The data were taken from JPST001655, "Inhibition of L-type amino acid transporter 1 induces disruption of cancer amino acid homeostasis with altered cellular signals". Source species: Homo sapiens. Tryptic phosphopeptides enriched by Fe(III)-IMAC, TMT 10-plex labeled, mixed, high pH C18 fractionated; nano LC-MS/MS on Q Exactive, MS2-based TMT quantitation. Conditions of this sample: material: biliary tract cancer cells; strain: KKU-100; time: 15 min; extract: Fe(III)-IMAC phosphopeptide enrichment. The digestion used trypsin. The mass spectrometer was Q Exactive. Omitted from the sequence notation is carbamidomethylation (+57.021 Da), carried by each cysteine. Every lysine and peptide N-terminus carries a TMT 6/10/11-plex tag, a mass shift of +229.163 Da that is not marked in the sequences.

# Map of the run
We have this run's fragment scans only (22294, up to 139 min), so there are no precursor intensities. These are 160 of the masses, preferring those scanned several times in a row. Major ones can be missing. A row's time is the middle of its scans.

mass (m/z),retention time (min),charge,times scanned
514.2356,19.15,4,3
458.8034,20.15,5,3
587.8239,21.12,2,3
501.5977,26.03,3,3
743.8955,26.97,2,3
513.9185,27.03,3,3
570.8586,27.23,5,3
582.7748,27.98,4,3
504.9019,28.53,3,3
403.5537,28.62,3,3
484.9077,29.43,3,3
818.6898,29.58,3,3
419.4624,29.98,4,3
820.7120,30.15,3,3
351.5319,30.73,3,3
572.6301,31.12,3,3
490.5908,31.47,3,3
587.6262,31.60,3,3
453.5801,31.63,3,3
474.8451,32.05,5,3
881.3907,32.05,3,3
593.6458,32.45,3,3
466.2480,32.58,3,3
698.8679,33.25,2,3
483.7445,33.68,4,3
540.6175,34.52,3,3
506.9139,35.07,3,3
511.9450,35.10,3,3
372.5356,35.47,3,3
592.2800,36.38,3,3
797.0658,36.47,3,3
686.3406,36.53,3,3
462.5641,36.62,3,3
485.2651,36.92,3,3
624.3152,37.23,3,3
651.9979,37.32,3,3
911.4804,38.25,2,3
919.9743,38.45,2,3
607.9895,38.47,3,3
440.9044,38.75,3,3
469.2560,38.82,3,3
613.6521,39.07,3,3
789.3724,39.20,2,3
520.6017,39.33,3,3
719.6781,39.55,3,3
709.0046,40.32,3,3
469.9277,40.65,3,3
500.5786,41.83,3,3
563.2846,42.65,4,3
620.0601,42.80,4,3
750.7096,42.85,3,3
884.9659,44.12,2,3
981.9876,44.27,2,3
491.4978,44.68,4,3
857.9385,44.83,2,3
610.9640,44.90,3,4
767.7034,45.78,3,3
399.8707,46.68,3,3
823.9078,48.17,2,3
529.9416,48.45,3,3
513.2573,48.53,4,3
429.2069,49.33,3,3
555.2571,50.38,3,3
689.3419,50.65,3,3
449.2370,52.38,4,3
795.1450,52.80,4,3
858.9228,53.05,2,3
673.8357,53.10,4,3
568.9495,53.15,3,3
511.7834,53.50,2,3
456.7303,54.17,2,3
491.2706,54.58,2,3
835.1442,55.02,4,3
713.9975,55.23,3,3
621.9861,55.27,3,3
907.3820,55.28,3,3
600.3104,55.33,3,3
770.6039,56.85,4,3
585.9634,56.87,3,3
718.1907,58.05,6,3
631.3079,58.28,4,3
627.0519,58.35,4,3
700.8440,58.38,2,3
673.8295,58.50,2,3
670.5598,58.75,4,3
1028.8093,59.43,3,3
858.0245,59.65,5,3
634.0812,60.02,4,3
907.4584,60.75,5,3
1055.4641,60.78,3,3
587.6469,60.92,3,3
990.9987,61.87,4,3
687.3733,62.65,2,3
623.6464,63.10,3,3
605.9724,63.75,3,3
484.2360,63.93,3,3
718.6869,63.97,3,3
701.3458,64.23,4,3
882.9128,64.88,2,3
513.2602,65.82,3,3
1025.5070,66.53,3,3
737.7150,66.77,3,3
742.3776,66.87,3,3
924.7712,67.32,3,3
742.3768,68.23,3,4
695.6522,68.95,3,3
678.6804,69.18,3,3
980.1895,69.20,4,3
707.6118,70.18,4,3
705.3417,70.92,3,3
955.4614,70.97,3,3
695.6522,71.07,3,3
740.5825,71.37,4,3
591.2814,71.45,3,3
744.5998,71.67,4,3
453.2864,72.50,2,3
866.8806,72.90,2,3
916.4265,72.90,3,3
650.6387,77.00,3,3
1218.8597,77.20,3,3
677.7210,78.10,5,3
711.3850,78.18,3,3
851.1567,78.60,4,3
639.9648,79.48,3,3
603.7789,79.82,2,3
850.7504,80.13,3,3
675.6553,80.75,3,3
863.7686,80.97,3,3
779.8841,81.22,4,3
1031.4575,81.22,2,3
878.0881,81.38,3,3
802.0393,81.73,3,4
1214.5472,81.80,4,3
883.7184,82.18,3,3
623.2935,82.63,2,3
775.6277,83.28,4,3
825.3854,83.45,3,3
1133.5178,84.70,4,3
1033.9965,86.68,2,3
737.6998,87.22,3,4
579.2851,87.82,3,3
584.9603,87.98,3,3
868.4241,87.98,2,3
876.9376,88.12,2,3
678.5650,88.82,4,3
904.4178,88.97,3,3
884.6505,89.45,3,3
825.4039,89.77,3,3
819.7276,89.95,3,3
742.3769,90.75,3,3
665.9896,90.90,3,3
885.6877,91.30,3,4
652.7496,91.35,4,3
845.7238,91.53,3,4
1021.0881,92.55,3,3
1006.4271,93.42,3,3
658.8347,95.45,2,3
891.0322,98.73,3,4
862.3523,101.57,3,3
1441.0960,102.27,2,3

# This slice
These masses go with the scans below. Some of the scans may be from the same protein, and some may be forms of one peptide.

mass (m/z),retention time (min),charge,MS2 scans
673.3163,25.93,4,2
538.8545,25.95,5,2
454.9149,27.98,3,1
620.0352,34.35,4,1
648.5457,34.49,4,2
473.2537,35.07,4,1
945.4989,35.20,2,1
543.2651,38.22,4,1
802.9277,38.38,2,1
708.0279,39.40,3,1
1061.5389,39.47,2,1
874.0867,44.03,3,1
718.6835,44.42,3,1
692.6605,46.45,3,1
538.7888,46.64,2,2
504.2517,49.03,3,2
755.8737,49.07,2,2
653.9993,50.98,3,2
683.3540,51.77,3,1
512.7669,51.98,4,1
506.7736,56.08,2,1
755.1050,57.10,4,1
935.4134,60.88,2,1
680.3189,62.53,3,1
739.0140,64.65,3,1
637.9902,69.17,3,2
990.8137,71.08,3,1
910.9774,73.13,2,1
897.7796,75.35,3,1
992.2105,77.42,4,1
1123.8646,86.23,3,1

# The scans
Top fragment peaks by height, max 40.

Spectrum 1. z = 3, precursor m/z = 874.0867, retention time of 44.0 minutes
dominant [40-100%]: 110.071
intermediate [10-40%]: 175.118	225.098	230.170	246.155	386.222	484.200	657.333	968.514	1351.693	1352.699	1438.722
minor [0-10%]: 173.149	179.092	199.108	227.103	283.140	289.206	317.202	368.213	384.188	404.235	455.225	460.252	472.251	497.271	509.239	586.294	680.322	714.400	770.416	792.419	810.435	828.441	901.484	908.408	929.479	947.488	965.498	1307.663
Assignments: 175.118 y1 | 246.155 y2 | 472.251 y4 | 657.333 y6 | 770.416 y7 | 968.514 y9 | 1351.693 y13 | 1438.722 y14 | 317.202 b1 | 484.200 b2 | 680.322 b4 | 908.408 b6 | 455.225 y4-NH3 | 386.222 b2-H3PO4 | 810.435 b6-H3PO4 | 947.488 b7-H3PO4 | 586.294 b9-H3PO4²⁺ | 289.206 a1 | 199.108 int(TP) | 225.098 int(HS) | 227.103 int(PE) | 283.140 int(PGQ) | 384.188 int(PGQT) | 497.271 int(PTLGQ) | 110.071 imm H | 230.170 tag ion | 1352.699 y13 iso1
Peptide candidates:
#1 SS(ph)PVNNHHSPGQTPTLGQPEAR 90%
#2 SSPVNNHHS(ph)PGQTPTLGQPEAR 10%
The fragments leave the site open.
Source protein: Centrosomal protein of 170 kDa (CEP170, Q5SW79) (or a close relative)

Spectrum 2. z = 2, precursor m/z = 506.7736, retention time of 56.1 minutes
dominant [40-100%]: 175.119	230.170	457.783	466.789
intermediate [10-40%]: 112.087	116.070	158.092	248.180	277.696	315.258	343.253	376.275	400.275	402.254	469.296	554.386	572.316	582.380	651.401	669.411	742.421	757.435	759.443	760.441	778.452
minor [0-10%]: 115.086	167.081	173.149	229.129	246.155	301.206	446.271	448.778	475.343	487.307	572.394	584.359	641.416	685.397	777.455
Assignments: 175.119 y1 | 246.155 y2 | 446.271 y4 | 343.253 b1 | 400.275 b2 | 158.092 y1-NH3 | 229.129 y2-NH3 | 572.316 y6-H3PO4 | 469.296 b3-H3PO4 | 582.380 b4-H3PO4 | 669.411 b5-H3PO4 | 315.258 a1 | 457.783 prec-H3PO4²⁺ | 112.087 imm R-NH3 | 230.170 tag ion
Peptide candidates:
#1 LGS(ph)LSAR 95%
Source protein: Centrosomal protein of 170 kDa (CEP170, Q5SW79) (or a close relative)

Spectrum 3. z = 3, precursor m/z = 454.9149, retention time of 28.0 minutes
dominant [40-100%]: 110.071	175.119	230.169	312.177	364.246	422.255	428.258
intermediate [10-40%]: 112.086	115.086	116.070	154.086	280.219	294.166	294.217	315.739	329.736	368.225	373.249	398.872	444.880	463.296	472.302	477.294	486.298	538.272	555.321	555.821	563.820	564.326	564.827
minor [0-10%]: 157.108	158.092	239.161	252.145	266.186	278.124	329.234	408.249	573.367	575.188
Assignments: 175.119 y1 | 312.177 y2 | 538.272 y4 | 294.217 b1²⁺ | 329.736 b2²⁺ | 157.108 y1-H2O | 158.092 y1-NH3 | 294.166 y2-H2O | 364.246 b3-H3PO4²⁺ | 477.294 b5-H3PO4²⁺ | 422.255 prec-H3PO4³⁺ | 110.071 imm H | 112.086 imm R-NH3 | 230.169 tag ion
Peptide candidates:
#1 KAS(ph)PEHR 80%
Source protein: Origin recognition complex subunit 1 (ORC1, Q13415), if the peptide is right

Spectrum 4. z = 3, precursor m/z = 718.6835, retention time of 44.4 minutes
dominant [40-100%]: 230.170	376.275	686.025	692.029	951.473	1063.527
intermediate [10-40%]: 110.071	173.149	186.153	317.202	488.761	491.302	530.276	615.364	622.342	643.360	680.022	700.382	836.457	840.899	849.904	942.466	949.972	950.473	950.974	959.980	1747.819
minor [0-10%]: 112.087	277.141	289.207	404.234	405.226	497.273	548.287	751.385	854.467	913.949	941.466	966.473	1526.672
Assignments: 376.275 y1 | 491.302 y2 | 622.342 y3 | 751.385 y4 | 966.473 y6 | 1063.527 y7 | 317.202 b1 | 404.234 b2 | 530.276 b4-H3PO4 | 643.360 b5-H3PO4 | 700.382 b6-H3PO4 | 497.273 b8-H3PO4²⁺ | 840.899 b14-H3PO4²⁺ | 289.207 a1 | 686.025 prec-H3PO4³⁺ | 110.071 imm H | 112.087 imm R-NH3 | 230.170 tag ion
Peptide candidates:
#1 SSGS(ph)LGHRPSQEMDK 98%
Source protein: Centrosomal protein of 170 kDa (CEP170, Q5SW79)

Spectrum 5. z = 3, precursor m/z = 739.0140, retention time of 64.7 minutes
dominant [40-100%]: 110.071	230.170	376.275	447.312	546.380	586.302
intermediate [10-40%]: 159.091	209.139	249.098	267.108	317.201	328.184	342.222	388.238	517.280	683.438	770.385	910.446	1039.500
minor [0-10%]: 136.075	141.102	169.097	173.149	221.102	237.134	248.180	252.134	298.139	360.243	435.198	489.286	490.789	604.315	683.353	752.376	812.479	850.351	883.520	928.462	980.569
Assignments: 376.275 y1 | 447.312 y2 | 546.380 y3 | 683.438 y4 | 342.222 y4²⁺ | 812.479 y5 | 883.520 y6 | 980.569 y7 | 490.789 y7²⁺ | 317.201 b1 | 388.238 b2 | 517.280 b3 | 586.302 b4-H3PO4 | 683.353 b5-H3PO4 | 770.385 b6-H3PO4 | 850.351 b6-H2O | 360.243 a2 | 489.286 a3 | 141.102 int(PA-CO) | 169.097 int(PA) | 209.139 int(HV-CO) | 237.134 int(HV) | 249.098 int(EH-H2O) | 267.108 int(EH) | 298.139 int(PAE) | 435.198 int(PAEH) | 110.071 imm H | 159.091 imm W | 230.170 tag ion
Peptide candidates:
#1 SAES(ph)PSWT(ph)PAEHVAK 65%
#2 SAESPS(ph)WT(ph)PAEHVAK 25%
The fragments leave the site open.
Source protein: Origin recognition complex subunit 1 (ORC1, Q13415)

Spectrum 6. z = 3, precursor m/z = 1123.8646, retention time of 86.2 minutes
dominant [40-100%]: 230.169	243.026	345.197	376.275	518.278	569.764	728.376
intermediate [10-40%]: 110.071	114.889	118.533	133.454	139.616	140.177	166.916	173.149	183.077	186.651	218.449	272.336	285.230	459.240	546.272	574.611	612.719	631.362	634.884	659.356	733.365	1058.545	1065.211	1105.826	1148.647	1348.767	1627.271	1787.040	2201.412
Assignments: 376.275 y1 | 1148.647 y8 | 631.362 y9²⁺ | 1348.767 y10 | 1058.545 y17²⁺ | 345.197 b1 | 459.240 b2 | 546.272 b3 | 659.356 b4 | 728.376 b5-H3PO4 | 518.278 a3 | 230.169 tag ion
Peptide candidates:
#1 DNSIS(ph)PESDVDTAS(ph)TISLVTGETERK 30%
#2 DNSIS(ph)PESDVDT(ph)ASTISLVTGETERK 30%
#3 DNSIS(ph)PESDVDTAST(ph)ISLVTGETERK 15%
#4 DNSIS(ph)PES(ph)DVDTASTISLVTGETERK 10%
The fragments leave the site open.
Source protein: Centrosomal protein of 170 kDa (CEP170, Q5SW79)

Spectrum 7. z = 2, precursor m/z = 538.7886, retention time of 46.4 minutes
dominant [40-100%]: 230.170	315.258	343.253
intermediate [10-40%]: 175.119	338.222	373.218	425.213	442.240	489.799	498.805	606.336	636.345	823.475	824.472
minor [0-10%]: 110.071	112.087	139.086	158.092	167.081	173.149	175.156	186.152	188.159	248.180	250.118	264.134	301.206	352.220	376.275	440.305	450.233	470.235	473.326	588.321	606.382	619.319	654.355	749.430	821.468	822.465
Assignments: 175.119 y1 | 373.218 y3 | 343.253 b1 | 440.305 b2 | 158.092 y1-NH3 | 442.240 y4-H3PO4 | 636.345 y6-H3PO4 | 606.382 b4-H3PO4 | 315.258 a1 | 489.799 prec-H3PO4²⁺ | 112.087 imm R-NH3 | 230.170 tag ion
Peptide candidates:
#1 LPPS(ph)PTR 70%
Source protein: Multivesicular body subunit 12B (MVB12B, Q9H7P6), if the peptide is right

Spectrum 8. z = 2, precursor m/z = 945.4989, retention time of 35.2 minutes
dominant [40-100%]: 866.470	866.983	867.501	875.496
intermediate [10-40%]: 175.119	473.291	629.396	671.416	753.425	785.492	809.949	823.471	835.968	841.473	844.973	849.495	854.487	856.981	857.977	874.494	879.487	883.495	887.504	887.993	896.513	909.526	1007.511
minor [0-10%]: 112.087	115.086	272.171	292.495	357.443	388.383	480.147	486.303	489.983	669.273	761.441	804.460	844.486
Assignments: 175.119 y1 | 486.303 y4 | 1007.511 y8 | 671.416 b3 | 883.495 b5 | 823.471 y7-NH3 | 909.526 y8-H3PO4 | 866.470 b5-NH3 | 896.513 prec-H3PO4²⁺ | 112.087 imm R-NH3
Peptide candidates:
#1 ERRPDS(ph)PTRPTLR 85%
#2 ERRPDSPT(ph)RPTLR 5%
The fragments leave the site open.
Source protein: [F-actin]-monooxygenase MICAL3 (MICAL3, Q7RTP6)

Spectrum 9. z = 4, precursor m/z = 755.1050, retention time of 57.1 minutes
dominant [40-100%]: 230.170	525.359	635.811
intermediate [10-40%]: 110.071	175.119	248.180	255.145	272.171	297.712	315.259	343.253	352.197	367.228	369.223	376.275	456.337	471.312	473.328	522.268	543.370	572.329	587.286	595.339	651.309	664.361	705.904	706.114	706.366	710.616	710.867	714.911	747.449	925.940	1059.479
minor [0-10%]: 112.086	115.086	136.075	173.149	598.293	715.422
Assignments: 175.119 y1 | 272.171 y2 | 522.268 y4 | 651.309 y5 | 587.286 y10²⁺ | 635.811 y11²⁺ | 343.253 b1 | 456.337 b2 | 255.145 y2-NH3 | 1059.479 y9-NH3 | 525.359 b3-H3PO4 | 315.259 a1 | 595.339 a3 | 112.086 imm R-NH3 | 136.075 imm Y | 230.170 tag ion
Peptide candidates:
#1 IIS(ph)PGSSTPSSTRS(ph)PPPGRDESYPR 25%
#2 IISPGS(ph)STPSSTRS(ph)PPPGRDESYPR 15%
#3 IISPGSST(ph)PSSTRS(ph)PPPGRDESYPR 10%
#4 IISPGSS(ph)TPSSTRS(ph)PPPGRDESYPR 5%
The fragments leave the site open.
Source protein: Regulation of nuclear pre-mRNA domain-containing protein 2 (RPRD2, Q5VT52), if the peptide is right

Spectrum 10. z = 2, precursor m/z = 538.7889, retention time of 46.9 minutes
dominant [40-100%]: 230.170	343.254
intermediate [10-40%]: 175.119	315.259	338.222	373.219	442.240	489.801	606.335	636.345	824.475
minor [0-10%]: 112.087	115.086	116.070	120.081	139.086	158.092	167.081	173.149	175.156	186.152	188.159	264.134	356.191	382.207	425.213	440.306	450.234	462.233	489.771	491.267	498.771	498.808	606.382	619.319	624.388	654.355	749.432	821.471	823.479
Assignments: 175.119 y1 | 373.219 y3 | 343.254 b1 | 440.306 b2 | 158.092 y1-NH3 | 356.191 y3-NH3 | 442.240 y4-H3PO4 | 636.345 y6-H3PO4 | 606.382 b4-H3PO4 | 315.259 a1 | 489.801 prec-H3PO4²⁺ | 112.087 imm R-NH3 | 230.170 tag ion
Peptide candidates:
#1 LPPS(ph)PTR 70%
#2 IPPS(ph)TPR 25%
The fragments do not clearly separate these candidates.
Source protein: Multivesicular body subunit 12B (MVB12B, Q9H7P6), if the peptide is right

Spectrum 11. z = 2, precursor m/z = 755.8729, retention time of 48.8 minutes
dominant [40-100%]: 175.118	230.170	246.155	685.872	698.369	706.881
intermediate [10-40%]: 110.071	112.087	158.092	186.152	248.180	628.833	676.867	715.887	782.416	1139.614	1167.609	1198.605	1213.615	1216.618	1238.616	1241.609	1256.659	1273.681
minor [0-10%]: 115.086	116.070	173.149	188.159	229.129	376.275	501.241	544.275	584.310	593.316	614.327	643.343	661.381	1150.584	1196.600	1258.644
Assignments: 175.118 y1 | 246.155 y2 | 544.275 b3 | 643.343 b4 | 158.092 y1-NH3 | 229.129 y2-NH3 | 501.241 y5-H3PO4 | 614.327 y6-H3PO4 | 782.416 b5-NH3 | 1167.609 b9-H3PO4 | 584.310 b9-H3PO4²⁺ | 706.881 prec-H3PO4²⁺ | 112.087 imm R-NH3 | 230.170 tag ion
Peptide candidates:
#1 PCGVRLS(ph)GEAR 99%
Source protein: Proteasome activator complex subunit 2 (PSME2, Q9UL46)

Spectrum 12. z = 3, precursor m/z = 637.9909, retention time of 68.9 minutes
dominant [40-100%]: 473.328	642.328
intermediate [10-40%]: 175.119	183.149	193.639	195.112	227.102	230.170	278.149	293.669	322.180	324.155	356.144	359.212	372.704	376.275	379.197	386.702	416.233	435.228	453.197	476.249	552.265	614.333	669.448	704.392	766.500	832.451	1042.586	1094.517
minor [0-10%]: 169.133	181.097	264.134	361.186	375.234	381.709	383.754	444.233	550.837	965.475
Assignments: 175.119 y1 | 375.234 y3 | 704.392 y6 | 832.451 y7 | 1042.586 y9 | 193.639 b1²⁺ | 293.669 b3-H3PO4²⁺ | 322.180 b4-H3PO4²⁺ | 386.702 b5-H3PO4²⁺ | 435.228 b6-H3PO4²⁺ | 230.170 tag ion
Peptide candidates:
#1 RMS(ph)GEPIQTVESIR 99%
Source protein: Regulation of nuclear pre-mRNA domain-containing protein 2 (RPRD2, Q5VT52)

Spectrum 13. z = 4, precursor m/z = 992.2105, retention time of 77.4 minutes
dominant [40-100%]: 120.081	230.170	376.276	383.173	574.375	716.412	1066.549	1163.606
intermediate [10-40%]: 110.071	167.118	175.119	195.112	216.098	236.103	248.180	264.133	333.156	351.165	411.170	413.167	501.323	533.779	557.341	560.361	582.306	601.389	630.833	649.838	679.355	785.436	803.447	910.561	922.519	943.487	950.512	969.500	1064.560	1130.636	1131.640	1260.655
Assignments: 175.119 y1 | 557.341 y5 | 969.500 y9 | 1066.549 y10 | 533.779 y10²⁺ | 1163.606 y11 | 582.306 y11²⁺ | 1260.655 y12 | 630.833 y12²⁺ | 679.355 y13²⁺ | 501.323 b3 | 716.412 b5 | 803.447 b6 | 950.512 b7 | 1064.560 b8 | 785.436 b6-H2O | 922.519 a7 | 167.118 int(PP-CO) | 195.112 int(PP) | 216.098 int(SQ) | 413.167 int(PGEE) | 120.081 imm F | 230.170 tag ion
Peptide candidates:
#1 TLGSQSFNTSDSAM(ox)LT(ph)PPSS(ph)PPPPPPPGEEPATLR 25%
#2 TLGSQSFNTS(ph)DSAM(ox)LTPPSS(ph)PPPPPPPGEEPATLR 10%
#3 TLGSQSFNTSDS(ph)AM(ox)LTPPSS(ph)PPPPPPPGEEPATLR 10%
#4 TLGSQSFNTSDSAM(ox)LTPPS(ph)S(ph)PPPPPPPGEEPATLR 5%
The fragments leave the site open.
Source protein: [F-actin]-monooxygenase MICAL3 (MICAL3, Q7RTP6), if the peptide is right

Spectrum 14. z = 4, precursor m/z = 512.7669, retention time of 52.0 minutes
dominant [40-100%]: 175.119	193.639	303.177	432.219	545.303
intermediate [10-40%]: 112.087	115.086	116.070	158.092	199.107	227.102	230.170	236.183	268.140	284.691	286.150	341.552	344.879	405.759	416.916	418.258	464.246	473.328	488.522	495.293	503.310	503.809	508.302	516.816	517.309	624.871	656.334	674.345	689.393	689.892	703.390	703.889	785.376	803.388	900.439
Assignments: 175.119 y1 | 303.177 y2 | 432.219 y3 | 545.303 y4 | 674.345 y5 | 803.388 y6 | 900.439 y7 | 193.639 b1²⁺ | 158.092 y1-NH3 | 286.150 y2-NH3 | 656.334 y5-H2O | 785.376 y6-H2O | 284.691 b3-H3PO4²⁺ | 703.390 b10-H3PO4²⁺ | 199.107 int(PT) | 227.102 int(PE) | 112.087 imm R-NH3 | 230.170 tag ion | 703.889 b10-H3PO4²⁺ iso1
Peptide candidates:
#1 RLS(ph)QRPTPEELEQR 75%
#2 RLSQRPT(ph)PEELEQR 20%
The fragments leave the site open.
Source protein: Phosphatase and actin regulator 4 (PHACTR4, Q8IZ21)

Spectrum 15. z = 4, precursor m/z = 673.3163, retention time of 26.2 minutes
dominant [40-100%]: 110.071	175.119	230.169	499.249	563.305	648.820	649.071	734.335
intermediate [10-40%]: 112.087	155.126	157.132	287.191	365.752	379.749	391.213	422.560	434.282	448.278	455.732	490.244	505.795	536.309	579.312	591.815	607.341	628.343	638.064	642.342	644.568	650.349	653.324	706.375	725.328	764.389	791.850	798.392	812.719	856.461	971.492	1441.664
Assignments: 175.119 y1 | 391.213 y7²⁺ | 455.732 y8²⁺ | 499.249 y9²⁺ | 287.191 b1 | 379.749 b3²⁺ | 448.278 b4²⁺ | 505.795 b5²⁺ | 563.305 b6²⁺ | 591.815 b7²⁺ | 642.342 b8²⁺ | 706.375 b9²⁺ | 579.312 y5-NH3 | 650.349 y6-NH3 | 764.389 y7-NH3 | 490.244 y9-H2O²⁺ | 734.335 y14-H3PO4²⁺ | 791.850 y15-H3PO4²⁺ | 798.392 b11-H3PO4²⁺ | 648.820 prec-H3PO4⁴⁺ | 110.071 imm H | 112.087 imm R-NH3 | 230.169 tag ion | 649.071 prec-H3PO4⁴⁺ iso1
Peptide candidates:
#1 GNKHDDGTQS(ph)DSENAGAHRR 60%
#2 GNKHDDGTQSDS(ph)ENAGAHRR 30%
#3 GNKHDDGT(ph)QSDSENAGAHRR 10%
The fragments leave the site open.
Source protein: Centrosomal protein of 170 kDa (CEP170, Q5SW79)

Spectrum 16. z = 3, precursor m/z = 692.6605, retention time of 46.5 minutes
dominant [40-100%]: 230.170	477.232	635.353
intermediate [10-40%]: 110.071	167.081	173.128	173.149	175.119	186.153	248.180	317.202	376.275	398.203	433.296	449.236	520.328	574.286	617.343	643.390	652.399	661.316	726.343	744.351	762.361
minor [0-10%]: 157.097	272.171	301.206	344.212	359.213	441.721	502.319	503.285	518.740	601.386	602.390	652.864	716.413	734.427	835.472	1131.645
Assignments: 376.275 y1 | 433.296 y2 | 520.328 y3 | 635.353 y4 | 734.427 y5 | 835.472 y6 | 317.202 b1 | 477.232 b2 | 574.286 b3 | 661.316 b4 | 762.361 b5 | 502.319 y3-H2O | 617.343 y4-H2O | 716.413 y5-H2O | 744.351 b5-H2O | 449.236 a2 | 230.170 tag ion
Peptide candidates:
#1 SCPSTPS(ph)SGATVDSGK 50%
#2 SCPSTPSS(ph)GATVDSGK 40%
#3 SCPST(ph)PSSGATVDSGK 10%
The fragments leave the site open.
Source protein: [F-actin]-monooxygenase MICAL3 (MICAL3, Q7RTP6)

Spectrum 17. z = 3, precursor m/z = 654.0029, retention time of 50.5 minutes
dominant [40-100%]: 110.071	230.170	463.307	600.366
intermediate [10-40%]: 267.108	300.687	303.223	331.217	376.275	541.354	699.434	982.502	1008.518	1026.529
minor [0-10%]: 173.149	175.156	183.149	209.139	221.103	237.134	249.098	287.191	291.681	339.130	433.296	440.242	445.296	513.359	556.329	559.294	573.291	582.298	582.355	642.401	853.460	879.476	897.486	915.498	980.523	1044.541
Assignments: 376.275 y1 | 463.307 y2 | 600.366 y3 | 300.687 y3²⁺ | 699.434 y4 | 331.217 b1 | 541.354 b3 | 642.401 b4 | 445.296 y2-H2O | 582.355 y3-H2O | 291.681 y3-H2O²⁺ | 897.486 b7-H3PO4 | 1026.529 b8-H3PO4 | 582.298 b9-H3PO4²⁺ | 303.223 a1 | 513.359 a3 | 209.139 int(HV-CO) | 237.134 int(HV) | 249.098 int(EH-H2O) | 267.108 int(EH) | 110.071 imm H | 230.170 tag ion
Peptide candidates:
#1 TPLTS(ph)ADEHVHSK 95%
Source protein: Centrosomal protein of 170 kDa (CEP170, Q5SW79)

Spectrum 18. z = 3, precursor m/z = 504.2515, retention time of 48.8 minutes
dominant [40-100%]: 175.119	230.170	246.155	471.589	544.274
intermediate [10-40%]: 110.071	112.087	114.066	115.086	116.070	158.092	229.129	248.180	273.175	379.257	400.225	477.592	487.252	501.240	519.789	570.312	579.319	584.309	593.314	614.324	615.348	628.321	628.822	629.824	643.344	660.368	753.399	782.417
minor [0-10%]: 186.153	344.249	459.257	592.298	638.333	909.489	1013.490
Same neutral mass as scan 11, in a different charge state and at about the same time. The peaks in common include scan 11's b3, b4, y1 and y2.
Assignments: 175.119 y1 | 246.155 y2 | 487.252 b2 | 544.274 b3 | 643.344 b4 | 400.225 b5²⁺ | 158.092 y1-NH3 | 229.129 y2-NH3 | 501.240 y5-H3PO4 | 614.324 y6-H3PO4 | 782.417 b5-NH3 | 519.789 b8-H3PO4²⁺ | 584.309 b9-H3PO4²⁺ | 459.257 a2 | 615.348 a4 | 471.589 prec-H3PO4³⁺ | 112.087 imm R-NH3 | 230.170 tag ion
Peptide candidates:
#1 PCGVRLS(ph)GEAR 99%
Source protein: Proteasome activator complex subunit 2 (PSME2, Q9UL46)

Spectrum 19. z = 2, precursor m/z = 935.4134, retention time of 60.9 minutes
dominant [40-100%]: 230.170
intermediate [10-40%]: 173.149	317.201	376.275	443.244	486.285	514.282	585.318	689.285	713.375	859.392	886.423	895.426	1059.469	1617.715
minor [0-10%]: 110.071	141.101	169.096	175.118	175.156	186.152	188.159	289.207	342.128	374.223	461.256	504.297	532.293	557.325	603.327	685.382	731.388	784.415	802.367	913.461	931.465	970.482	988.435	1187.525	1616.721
Assignments: 175.118 y1 | 317.201 b1 | 461.256 b3 | 532.293 b4 | 603.327 b5 | 514.282 b4-H2O | 585.318 b5-H2O | 289.207 a1 | 504.297 a4 | 886.423 prec-H3PO4²⁺ | 230.170 tag ion
Peptide candidates:
#1 SSGAAPT(ph)Y(ph)FRPNGR 75%
Source protein: 85/88 kDa calcium-independent phospholipase A2 (PLA2G6, O60733), if the peptide is right

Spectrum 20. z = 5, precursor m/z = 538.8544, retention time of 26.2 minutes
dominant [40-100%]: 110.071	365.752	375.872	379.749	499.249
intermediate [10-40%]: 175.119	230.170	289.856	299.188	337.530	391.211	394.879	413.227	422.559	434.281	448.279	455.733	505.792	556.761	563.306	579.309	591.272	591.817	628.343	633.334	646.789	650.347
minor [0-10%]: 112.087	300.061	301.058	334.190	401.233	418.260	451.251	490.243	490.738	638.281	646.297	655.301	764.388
Assignments: 175.119 y1 | 334.190 y6²⁺ | 391.211 y7²⁺ | 455.733 y8²⁺ | 499.249 y9²⁺ | 556.761 y10²⁺ | 401.233 b2 | 379.749 b3²⁺ | 448.279 b4²⁺ | 299.188 b4³⁺ | 505.792 b5²⁺ | 337.530 b5³⁺ | 563.306 b6²⁺ | 375.872 b6³⁺ | 591.817 b7²⁺ | 394.879 b7³⁺ | 451.251 y3-NH3 | 579.309 y5-NH3 | 650.347 y6-NH3 | 764.388 y7-NH3 | 490.243 y9-H2O²⁺ | 490.738 y9-NH3²⁺ | 591.272 y11-H3PO4²⁺ | 655.301 y12-H3PO4²⁺ | 633.334 b8-H2O²⁺ | 110.071 imm H | 112.087 imm R-NH3 | 230.170 tag ion
Peptide candidates:
#1 GNKHDDGTQS(ph)DSENAGAHRR 80%
#2 GNKHDDGTQSDS(ph)ENAGAHRR 10%
#3 GNKHDDGT(ph)QSDSENAGAHRR 5%
The fragments leave the site open.
Source protein: Centrosomal protein of 170 kDa (CEP170, Q5SW79)

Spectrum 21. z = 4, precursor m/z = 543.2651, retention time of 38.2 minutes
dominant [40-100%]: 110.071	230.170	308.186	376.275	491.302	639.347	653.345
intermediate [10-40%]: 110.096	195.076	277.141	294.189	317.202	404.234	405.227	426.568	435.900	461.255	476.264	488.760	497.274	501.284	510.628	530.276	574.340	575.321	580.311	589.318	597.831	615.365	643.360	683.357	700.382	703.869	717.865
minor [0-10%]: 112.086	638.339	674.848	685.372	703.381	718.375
Against scan 4, this peptide measures about 16.00 Da heavier. Shared peaks include scan 4's b1, b2, y1 and y2. Shifted by that mass: scan 4's y3 to 638.339.
Assignments: 376.275 y1 | 491.302 y2 | 638.339 y3 | 317.202 b1 | 404.234 b2 | 461.255 b3 | 574.340 y3-CH4SO | 703.381 y4-CH4SO | 530.276 b4-H3PO4 | 643.360 b5-H3PO4 | 700.382 b6-H3PO4 | 497.274 b8-H3PO4²⁺ | 589.318 b10-H3PO4²⁺ | 653.345 b11-H3PO4²⁺ | 717.865 b12-H3PO4²⁺ | 110.071 imm H | 112.086 imm R-NH3 | 230.170 tag ion
Peptide candidates:
#1 SSGS(ph)LGHRPSQEM(ox)DK 98%
Source protein: Centrosomal protein of 170 kDa (CEP170, Q5SW79)

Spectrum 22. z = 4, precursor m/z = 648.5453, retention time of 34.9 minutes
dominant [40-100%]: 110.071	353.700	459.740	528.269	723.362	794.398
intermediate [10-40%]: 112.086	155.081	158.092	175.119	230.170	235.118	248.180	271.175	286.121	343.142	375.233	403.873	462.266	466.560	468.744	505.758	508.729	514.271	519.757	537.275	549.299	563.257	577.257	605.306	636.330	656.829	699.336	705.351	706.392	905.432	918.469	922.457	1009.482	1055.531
Assignments: 175.119 y1 | 375.233 y3 | 462.266 y4 | 549.299 y5 | 636.330 y6 | 723.362 y7 | 794.398 y8 | 922.457 y9 | 1009.482 y10 | 508.729 b6²⁺ | 577.257 b7²⁺ | 158.092 y1-NH3 | 271.175 y2-NH3 | 705.351 y7-H2O | 905.432 y9-NH3 | 706.392 b4-H3PO4 | 353.700 b4-H3PO4²⁺ | 918.469 b6-H3PO4 | 459.740 b6-H3PO4²⁺ | 1055.531 b7-H3PO4 | 528.269 b7-H3PO4²⁺ | 605.306 b9-H3PO4²⁺ | 699.336 b11-H3PO4²⁺ | 155.081 int(PG) | 235.118 int(HP) | 286.121 int(PGM) | 343.142 int(PGMG) | 110.071 imm H | 112.086 imm R-NH3 | 230.170 tag ion
Peptide candidates:
#1 NRHS(ph)PDHPGMGSSQASSSSSLR 99%
Source protein: Mediator of RNA polymerase II transcription subunit 19 (MED19, A0JLT2)

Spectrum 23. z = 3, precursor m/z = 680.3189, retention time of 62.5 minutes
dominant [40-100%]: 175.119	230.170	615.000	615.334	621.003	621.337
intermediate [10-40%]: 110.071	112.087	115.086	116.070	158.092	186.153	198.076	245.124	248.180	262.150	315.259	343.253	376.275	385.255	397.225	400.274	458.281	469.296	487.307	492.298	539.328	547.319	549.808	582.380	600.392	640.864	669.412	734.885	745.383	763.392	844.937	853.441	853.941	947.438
Against scan 2, this peptide measures about 1026.40 Da heavier. The peaks in common include scan 2's b1, b2 and y1.
Assignments: 175.119 y1 | 262.150 y2 | 547.319 y5 | 343.253 b1 | 400.274 b2 | 487.307 b3 | 600.392 b4 | 158.092 y1-NH3 | 245.124 y2-NH3 | 745.383 y7-H3PO4 | 947.438 y9-H3PO4 | 469.296 b3-H2O | 582.380 b4-H2O | 669.412 b5-H3PO4 | 492.298 b8-H3PO4²⁺ | 549.808 b9-H3PO4²⁺ | 315.259 a1 | 112.087 imm R-NH3 | 230.170 tag ion
Peptide candidates:
#1 LGSLS(ph)ARSDS(ph)EATISR 60%
#2 LGSLSARS(ph)DS(ph)EATISR 20%
#3 LGSLS(ph)ARS(ph)DSEATISR 15%
The fragments leave the site open.
Source protein: Centrosomal protein of 170 kDa (CEP170, Q5SW79)

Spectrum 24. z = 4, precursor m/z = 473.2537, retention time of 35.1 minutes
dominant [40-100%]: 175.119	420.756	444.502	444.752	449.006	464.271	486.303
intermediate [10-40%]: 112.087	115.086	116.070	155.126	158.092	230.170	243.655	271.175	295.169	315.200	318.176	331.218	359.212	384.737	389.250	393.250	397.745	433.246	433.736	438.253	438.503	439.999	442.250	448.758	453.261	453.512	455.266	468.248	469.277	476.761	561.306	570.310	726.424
Assignments: 175.119 y1 | 389.250 y3 | 486.303 y4 | 243.655 y4²⁺ | 420.756 y7²⁺ | 359.212 b1 | 384.737 b4²⁺ | 442.250 b5²⁺ | 295.169 b5³⁺ | 158.092 y1-NH3 | 271.175 y2-NH3 | 469.277 y4-NH3 | 726.424 y6-NH3 | 455.266 y8-H3PO4²⁺ | 561.306 y10-H3PO4²⁺ | 433.246 b5-H2O²⁺ | 433.736 b5-NH3²⁺ | 476.761 b6-H3PO4²⁺ | 331.218 a1 | 448.758 prec-H3PO4⁴⁺ | 112.087 imm R-NH3 | 230.170 tag ion | 449.006 prec-H3PO4⁴⁺ iso1
Peptide candidates:
#1 ERRPDS(ph)PTRPTLR 99%
Source protein: [F-actin]-monooxygenase MICAL3 (MICAL3, Q7RTP6)

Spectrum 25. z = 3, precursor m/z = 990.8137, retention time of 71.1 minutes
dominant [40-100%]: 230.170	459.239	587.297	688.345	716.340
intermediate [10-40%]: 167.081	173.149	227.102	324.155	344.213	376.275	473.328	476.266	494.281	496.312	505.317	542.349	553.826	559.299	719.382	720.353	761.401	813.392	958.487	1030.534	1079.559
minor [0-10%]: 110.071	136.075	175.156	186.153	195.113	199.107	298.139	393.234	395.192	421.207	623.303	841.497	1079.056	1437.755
Assignments: 376.275 y1 | 505.317 y2 | 496.312 y4²⁺ | 553.826 y5²⁺ | 344.213 b1 | 459.239 b2 | 587.297 b3 | 716.340 b4 | 813.392 b5 | 1437.755 y8-H3PO4 | 719.382 y8-H3PO4²⁺ | 1030.534 y14-H3PO4²⁺ | 1079.056 y15-H3PO4²⁺ | 559.299 a3 | 688.345 a4 | 195.113 int(PP) | 199.107 int(EP-CO) | 227.102 int(EP) | 298.139 int(PEA) | 324.155 int(EPP) | 395.192 int(PPEA) | 421.207 int(EPPP) | 623.303 int(PPEALD) | 230.170 tag ion | 1079.559 y15-H3PO4²⁺ iso1
Peptide candidates:
#1 NDQEPPPEALDFS(ph)DDEKEK 99%
Source protein: H/ACA ribonucleoprotein complex non-core subunit NAF1 (NAF1, Q96HR8)

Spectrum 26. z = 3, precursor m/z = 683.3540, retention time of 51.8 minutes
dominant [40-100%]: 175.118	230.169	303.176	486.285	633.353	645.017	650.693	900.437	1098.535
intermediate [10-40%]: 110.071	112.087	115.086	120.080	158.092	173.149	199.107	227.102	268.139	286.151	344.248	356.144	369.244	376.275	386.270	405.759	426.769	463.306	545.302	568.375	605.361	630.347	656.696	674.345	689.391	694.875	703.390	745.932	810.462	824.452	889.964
Assignments: 175.118 y1 | 303.176 y2 | 545.302 y4 | 674.345 y5 | 900.437 y7 | 1098.535 y9 | 386.270 b1 | 158.092 y1-NH3 | 286.151 y2-NH3 | 568.375 b3-H3PO4 | 426.769 b5-H3PO4²⁺ | 703.390 b10-H3PO4²⁺ | 824.452 b12-H3PO4²⁺ | 650.693 prec-H3PO4³⁺ | 199.107 int(PT) | 227.102 int(PE) | 356.144 int(PEE) | 112.087 imm R-NH3 | 230.169 tag ion
Peptide candidates:
#1 RLS(ph)QRPTPEELEQR 99%
Source protein: Phosphatase and actin regulator 4 (PHACTR4, Q8IZ21)

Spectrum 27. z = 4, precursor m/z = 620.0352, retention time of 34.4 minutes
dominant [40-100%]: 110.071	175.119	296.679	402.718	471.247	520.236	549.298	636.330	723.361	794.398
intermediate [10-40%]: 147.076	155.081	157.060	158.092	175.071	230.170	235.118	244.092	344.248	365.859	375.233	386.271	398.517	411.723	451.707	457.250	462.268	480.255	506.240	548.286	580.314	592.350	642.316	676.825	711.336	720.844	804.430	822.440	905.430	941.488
Relative to scan 22, the neutral mass is about 114.04 Da lighter. Shared peaks include scan 22's y1, y3, y4, y5, y6, y7 and y8. Shifted by that mass, divided by the ion's charge: scan 22's b6²⁺ to 451.707 (b5²⁺ here), b7²⁺ to 520.236 (b6²⁺ here).
Assignments: 175.119 y1 | 375.233 y3 | 462.268 y4 | 549.298 y5 | 636.330 y6 | 723.361 y7 | 794.398 y8 | 386.271 b1 | 451.707 b5²⁺ | 520.236 b6²⁺ | 398.517 b8³⁺ | 158.092 y1-NH3 | 905.430 y9-NH3 | 592.350 b3-H3PO4 | 296.679 b3-H3PO4²⁺ | 804.430 b5-H3PO4 | 402.718 b5-H3PO4²⁺ | 941.488 b6-H3PO4 | 471.247 b6-H3PO4²⁺ | 548.286 b8-H3PO4²⁺ | 642.316 b10-H3PO4²⁺ | 147.076 int(SS-CO) | 155.081 int(PG) | 157.060 int(SS-H2O) | 175.071 int(SS) | 235.118 int(HP) | 110.071 imm H | 230.170 tag ion
Peptide candidates:
#1 RHS(ph)PDHPGMGSSQASSSSSLR 99%
Source protein: Mediator of RNA polymerase II transcription subunit 19 (MED19, A0JLT2)

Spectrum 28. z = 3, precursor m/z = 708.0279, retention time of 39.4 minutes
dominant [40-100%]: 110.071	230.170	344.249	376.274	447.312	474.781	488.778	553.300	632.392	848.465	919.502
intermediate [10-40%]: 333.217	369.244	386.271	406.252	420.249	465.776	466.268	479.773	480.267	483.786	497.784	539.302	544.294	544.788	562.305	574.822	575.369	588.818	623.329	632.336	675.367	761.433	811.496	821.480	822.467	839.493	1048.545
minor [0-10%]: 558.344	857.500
Assignments: 376.274 y1 | 447.312 y2 | 575.369 y3 | 632.392 y4 | 761.433 y5 | 848.465 y6 | 919.502 y7 | 1048.545 y8 | 386.271 b1 | 558.344 y3-NH3 | 333.217 b4-H3PO4²⁺ | 839.493 b6-H3PO4 | 420.249 b6-H3PO4²⁺ | 488.778 b7-H3PO4²⁺ | 553.300 b8-H3PO4²⁺ | 588.818 b9-H3PO4²⁺ | 632.336 b10-H3PO4²⁺ | 675.367 prec-H3PO4³⁺ | 110.071 imm H | 230.170 tag ion
Peptide candidates:
#1 RPLS(ph)SSHEASEGQAK 75%
#2 RPLSSS(ph)HEASEGQAK 15%
#3 RPLSS(ph)SHEASEGQAK 10%
The fragments leave the site open.
Source protein: Phosphatase and actin regulator 4 (PHACTR4, Q8IZ21)

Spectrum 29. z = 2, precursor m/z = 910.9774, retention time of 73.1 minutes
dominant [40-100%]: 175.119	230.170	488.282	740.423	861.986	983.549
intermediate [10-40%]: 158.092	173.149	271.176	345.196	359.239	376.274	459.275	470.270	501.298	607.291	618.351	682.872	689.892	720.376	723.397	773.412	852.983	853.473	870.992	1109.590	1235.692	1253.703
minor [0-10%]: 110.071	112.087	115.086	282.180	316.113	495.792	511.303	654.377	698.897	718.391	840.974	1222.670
Assignments: 175.119 y1 | 359.239 y3 | 488.282 y4 | 773.412 y7 | 983.549 y9 | 345.196 b1 | 501.298 b2 | 158.092 y1-NH3 | 271.176 y2-NH3 | 470.270 y4-H2O | 1109.590 y11-H3PO4 | 1222.670 y12-H3PO4 | 689.892 y13-H3PO4²⁺ | 654.377 b4-NH3 | 740.423 b5-H3PO4 | 511.303 b8-H3PO4²⁺ | 1235.692 b10-H3PO4 | 618.351 b10-H3PO4²⁺ | 682.872 b11-H3PO4²⁺ | 718.391 b12-H3PO4²⁺ | 861.986 prec-H3PO4²⁺ | 282.180 int(PLA) | 316.113 int(DEA) | 112.087 imm R-NH3 | 230.170 tag ion
Peptide candidates:
#1 DRLGS(ph)PLAVDEALR 99%
Source protein: [F-actin]-monooxygenase MICAL3 (MICAL3, Q7RTP6)

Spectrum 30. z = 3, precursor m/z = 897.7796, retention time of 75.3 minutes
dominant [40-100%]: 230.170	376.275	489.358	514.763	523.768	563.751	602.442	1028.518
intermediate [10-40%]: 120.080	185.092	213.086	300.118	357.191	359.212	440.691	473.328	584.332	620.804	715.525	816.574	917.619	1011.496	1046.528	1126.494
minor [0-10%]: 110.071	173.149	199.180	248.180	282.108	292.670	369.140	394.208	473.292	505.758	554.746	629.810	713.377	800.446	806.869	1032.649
Assignments: 376.275 y1 | 489.358 y2 | 602.442 y3 | 715.525 y4 | 816.574 y5 | 917.619 y6 | 1032.649 y7 | 359.212 b1 | 1126.494 b7 | 563.751 b7²⁺ | 584.332 b3-H3PO4 | 292.670 b3-H3PO4²⁺ | 713.377 b4-H3PO4 | 357.191 b4-H3PO4²⁺ | 440.691 b5-H2O²⁺ | 1028.518 b7-H3PO4 | 514.763 b7-H3PO4²⁺ | 554.746 b7-H2O²⁺ | 620.804 b9-H3PO4²⁺ | 185.092 int(DP-CO) | 213.086 int(DP) | 282.108 int(PDS-H2O) | 300.118 int(PDS) | 230.170 tag ion
Peptide candidates:
#1 ERS(ph)ESLDPDSSM(ox)DTTLILK 98%
Source protein: Centrosomal protein of 170 kDa (CEP170, Q5SW79)

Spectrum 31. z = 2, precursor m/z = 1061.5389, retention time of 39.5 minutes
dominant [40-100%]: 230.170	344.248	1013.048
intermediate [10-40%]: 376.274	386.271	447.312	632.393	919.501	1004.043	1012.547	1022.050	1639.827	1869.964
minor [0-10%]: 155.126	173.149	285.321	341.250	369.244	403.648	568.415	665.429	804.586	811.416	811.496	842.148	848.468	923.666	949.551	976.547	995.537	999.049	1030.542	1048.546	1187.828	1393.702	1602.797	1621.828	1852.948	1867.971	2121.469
Assignments: 376.274 y1 | 447.312 y2 | 632.393 y4 | 848.468 y6 | 919.501 y7 | 1048.546 y8 | 386.271 b1 | 1030.542 y8-H2O | 665.429 b4-H3PO4 | 976.547 b7-H3PO4 | 568.415 a3 | 1012.547 prec-H3PO4²⁺ | 230.170 tag ion
Peptide candidates:
#1 RPLS(ph)SSHEASEGQAK 40%
#2 RPLSS(ph)SHEASEGQAK 35%
#3 RPLSSS(ph)HEASEGQAK 25%
The fragments leave the site open.
Source protein: Phosphatase and actin regulator 4 (PHACTR4, Q8IZ21)

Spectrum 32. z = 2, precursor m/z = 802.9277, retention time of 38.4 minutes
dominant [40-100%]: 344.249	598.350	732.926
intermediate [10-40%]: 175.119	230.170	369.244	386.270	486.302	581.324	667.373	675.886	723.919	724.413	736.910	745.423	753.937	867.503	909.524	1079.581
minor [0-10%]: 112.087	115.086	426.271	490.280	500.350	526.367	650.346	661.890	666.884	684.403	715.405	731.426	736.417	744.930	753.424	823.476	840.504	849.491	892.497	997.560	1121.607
Against scan 8, this peptide measures about 285.14 Da lighter. The peaks in common include scan 8's y1 and y4. Shifted by that mass: scan 8's b3 to 386.270 (b1 here), b5 to 598.350 (b3 here).
Assignments: 175.119 y1 | 486.302 y4 | 840.504 y7 | 386.270 b1 | 598.350 b3 | 823.476 y7-NH3 | 909.524 y8-H3PO4 | 1121.607 y10-H3PO4 | 581.324 b3-NH3 | 667.373 b4-H3PO4 | 666.884 b10-H3PO4²⁺ | 753.937 prec-H3PO4²⁺ | 112.087 imm R-NH3 | 230.170 tag ion
Peptide candidates:
#1 RPDS(ph)PTRPTLR 99%
Source protein: [F-actin]-monooxygenase MICAL3 (MICAL3, Q7RTP6)

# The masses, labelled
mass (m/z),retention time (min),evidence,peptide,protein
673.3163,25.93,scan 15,GNKHDDGTQS(ph)DSENAGAHRR (site uncertain),CEP170
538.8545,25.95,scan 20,GNKHDDGTQS(ph)DSENAGAHRR (site uncertain),CEP170
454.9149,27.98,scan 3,KAS(ph)PEHR (uncertain),"ORC1, if the peptide is right"
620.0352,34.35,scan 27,RHS(ph)PDHPGMGSSQASSSSSLR,MED19
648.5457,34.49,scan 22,NRHS(ph)PDHPGMGSSQASSSSSLR,MED19
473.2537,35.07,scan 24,ERRPDS(ph)PTRPTLR,MICAL3
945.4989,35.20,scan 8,ERRPDS(ph)PTRPTLR (site uncertain),MICAL3
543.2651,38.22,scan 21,SSGS(ph)LGHRPSQEM(ox)DK,CEP170
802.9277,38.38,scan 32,RPDS(ph)PTRPTLR,MICAL3
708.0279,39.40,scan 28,RPLS(ph)SSHEASEGQAK (site uncertain),PHACTR4
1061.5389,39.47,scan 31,RPLS(ph)SSHEASEGQAK (site uncertain),PHACTR4
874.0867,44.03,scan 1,SS(ph)PVNNHHSPGQTPTLGQPEAR (site uncertain),CEP170 (or a close relative)
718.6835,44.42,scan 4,SSGS(ph)LGHRPSQEMDK,CEP170
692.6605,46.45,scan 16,SCPSTPS(ph)SGATVDSGK (site uncertain),MICAL3
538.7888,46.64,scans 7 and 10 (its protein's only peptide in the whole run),LPPS(ph)PTR (uncertain),"MVB12B, if the peptide is right (rests on one peptide)"
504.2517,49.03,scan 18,PCGVRLS(ph)GEAR,PSME2
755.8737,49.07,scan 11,PCGVRLS(ph)GEAR,PSME2
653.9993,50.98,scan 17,TPLTS(ph)ADEHVHSK,CEP170
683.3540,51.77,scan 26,RLS(ph)QRPTPEELEQR,PHACTR4
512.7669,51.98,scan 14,RLS(ph)QRPTPEELEQR (site uncertain),PHACTR4
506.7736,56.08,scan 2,LGS(ph)LSAR,CEP170 (or a close relative)
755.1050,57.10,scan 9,IIS(ph)PGSSTPSSTRS(ph)PPPGRDESYPR (only a guess),"RPRD2, if the peptide is right"
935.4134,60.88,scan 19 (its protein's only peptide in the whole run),SSGAAPT(ph)Y(ph)FRPNGR (uncertain),"PLA2G6, if the peptide is right (rests on one peptide)"
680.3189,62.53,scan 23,LGSLS(ph)ARSDS(ph)EATISR (site uncertain),CEP170
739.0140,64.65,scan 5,SAES(ph)PSWT(ph)PAEHVAK (site uncertain),ORC1
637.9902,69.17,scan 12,RMS(ph)GEPIQTVESIR,RPRD2
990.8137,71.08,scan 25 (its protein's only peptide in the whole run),NDQEPPPEALDFS(ph)DDEKEK,NAF1 (rests on one peptide)
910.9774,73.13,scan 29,DRLGS(ph)PLAVDEALR,MICAL3
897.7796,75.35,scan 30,ERS(ph)ESLDPDSSM(ox)DTTLILK,CEP170
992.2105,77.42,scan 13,TLGSQSFNTSDSAM(ox)LT(ph)PPSS(ph)PPPPPPPGEEPATLR (only a guess),"MICAL3, if the peptide is right"
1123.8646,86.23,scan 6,DNSIS(ph)PESDVDTAS(ph)TISLVTGETERK (site uncertain),CEP170

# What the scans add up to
- Scans 1, 2, 4, 6, 15, 17, 20, 21, 23 and 30: 8 peptides of Centrosomal protein of 170 kDa (CEP170, Q5SW79). These scans cover residues 370-389, 463-477, 877-895, 926-951, 1055-1067, 1158-1173 and 1521-1542 of its 1584 residues. 2 of the peptides could also come from a close relative.
- Scans 8, 16, 24, 29 and 32: 4 peptides of [F-actin]-monooxygenase MICAL3 (MICAL3, Q7RTP6). These scans cover residues 1306-1319, 1644-1656 and 1759-1774 of its 2002 residues. Scan 13 may belong here too.
- Scans 14, 26, 28 and 31: 2 peptides of Phosphatase and actin regulator 4 (PHACTR4, Q8IZ21). These scans cover residues 173-187 and 588-601 of its 702 residues.
- Scans 22 and 27: 2 peptides of Mediator of RNA polymerase II transcription subunit 19 (MED19, A0JLT2). These scans cover residues 223-244 of its 244 residues.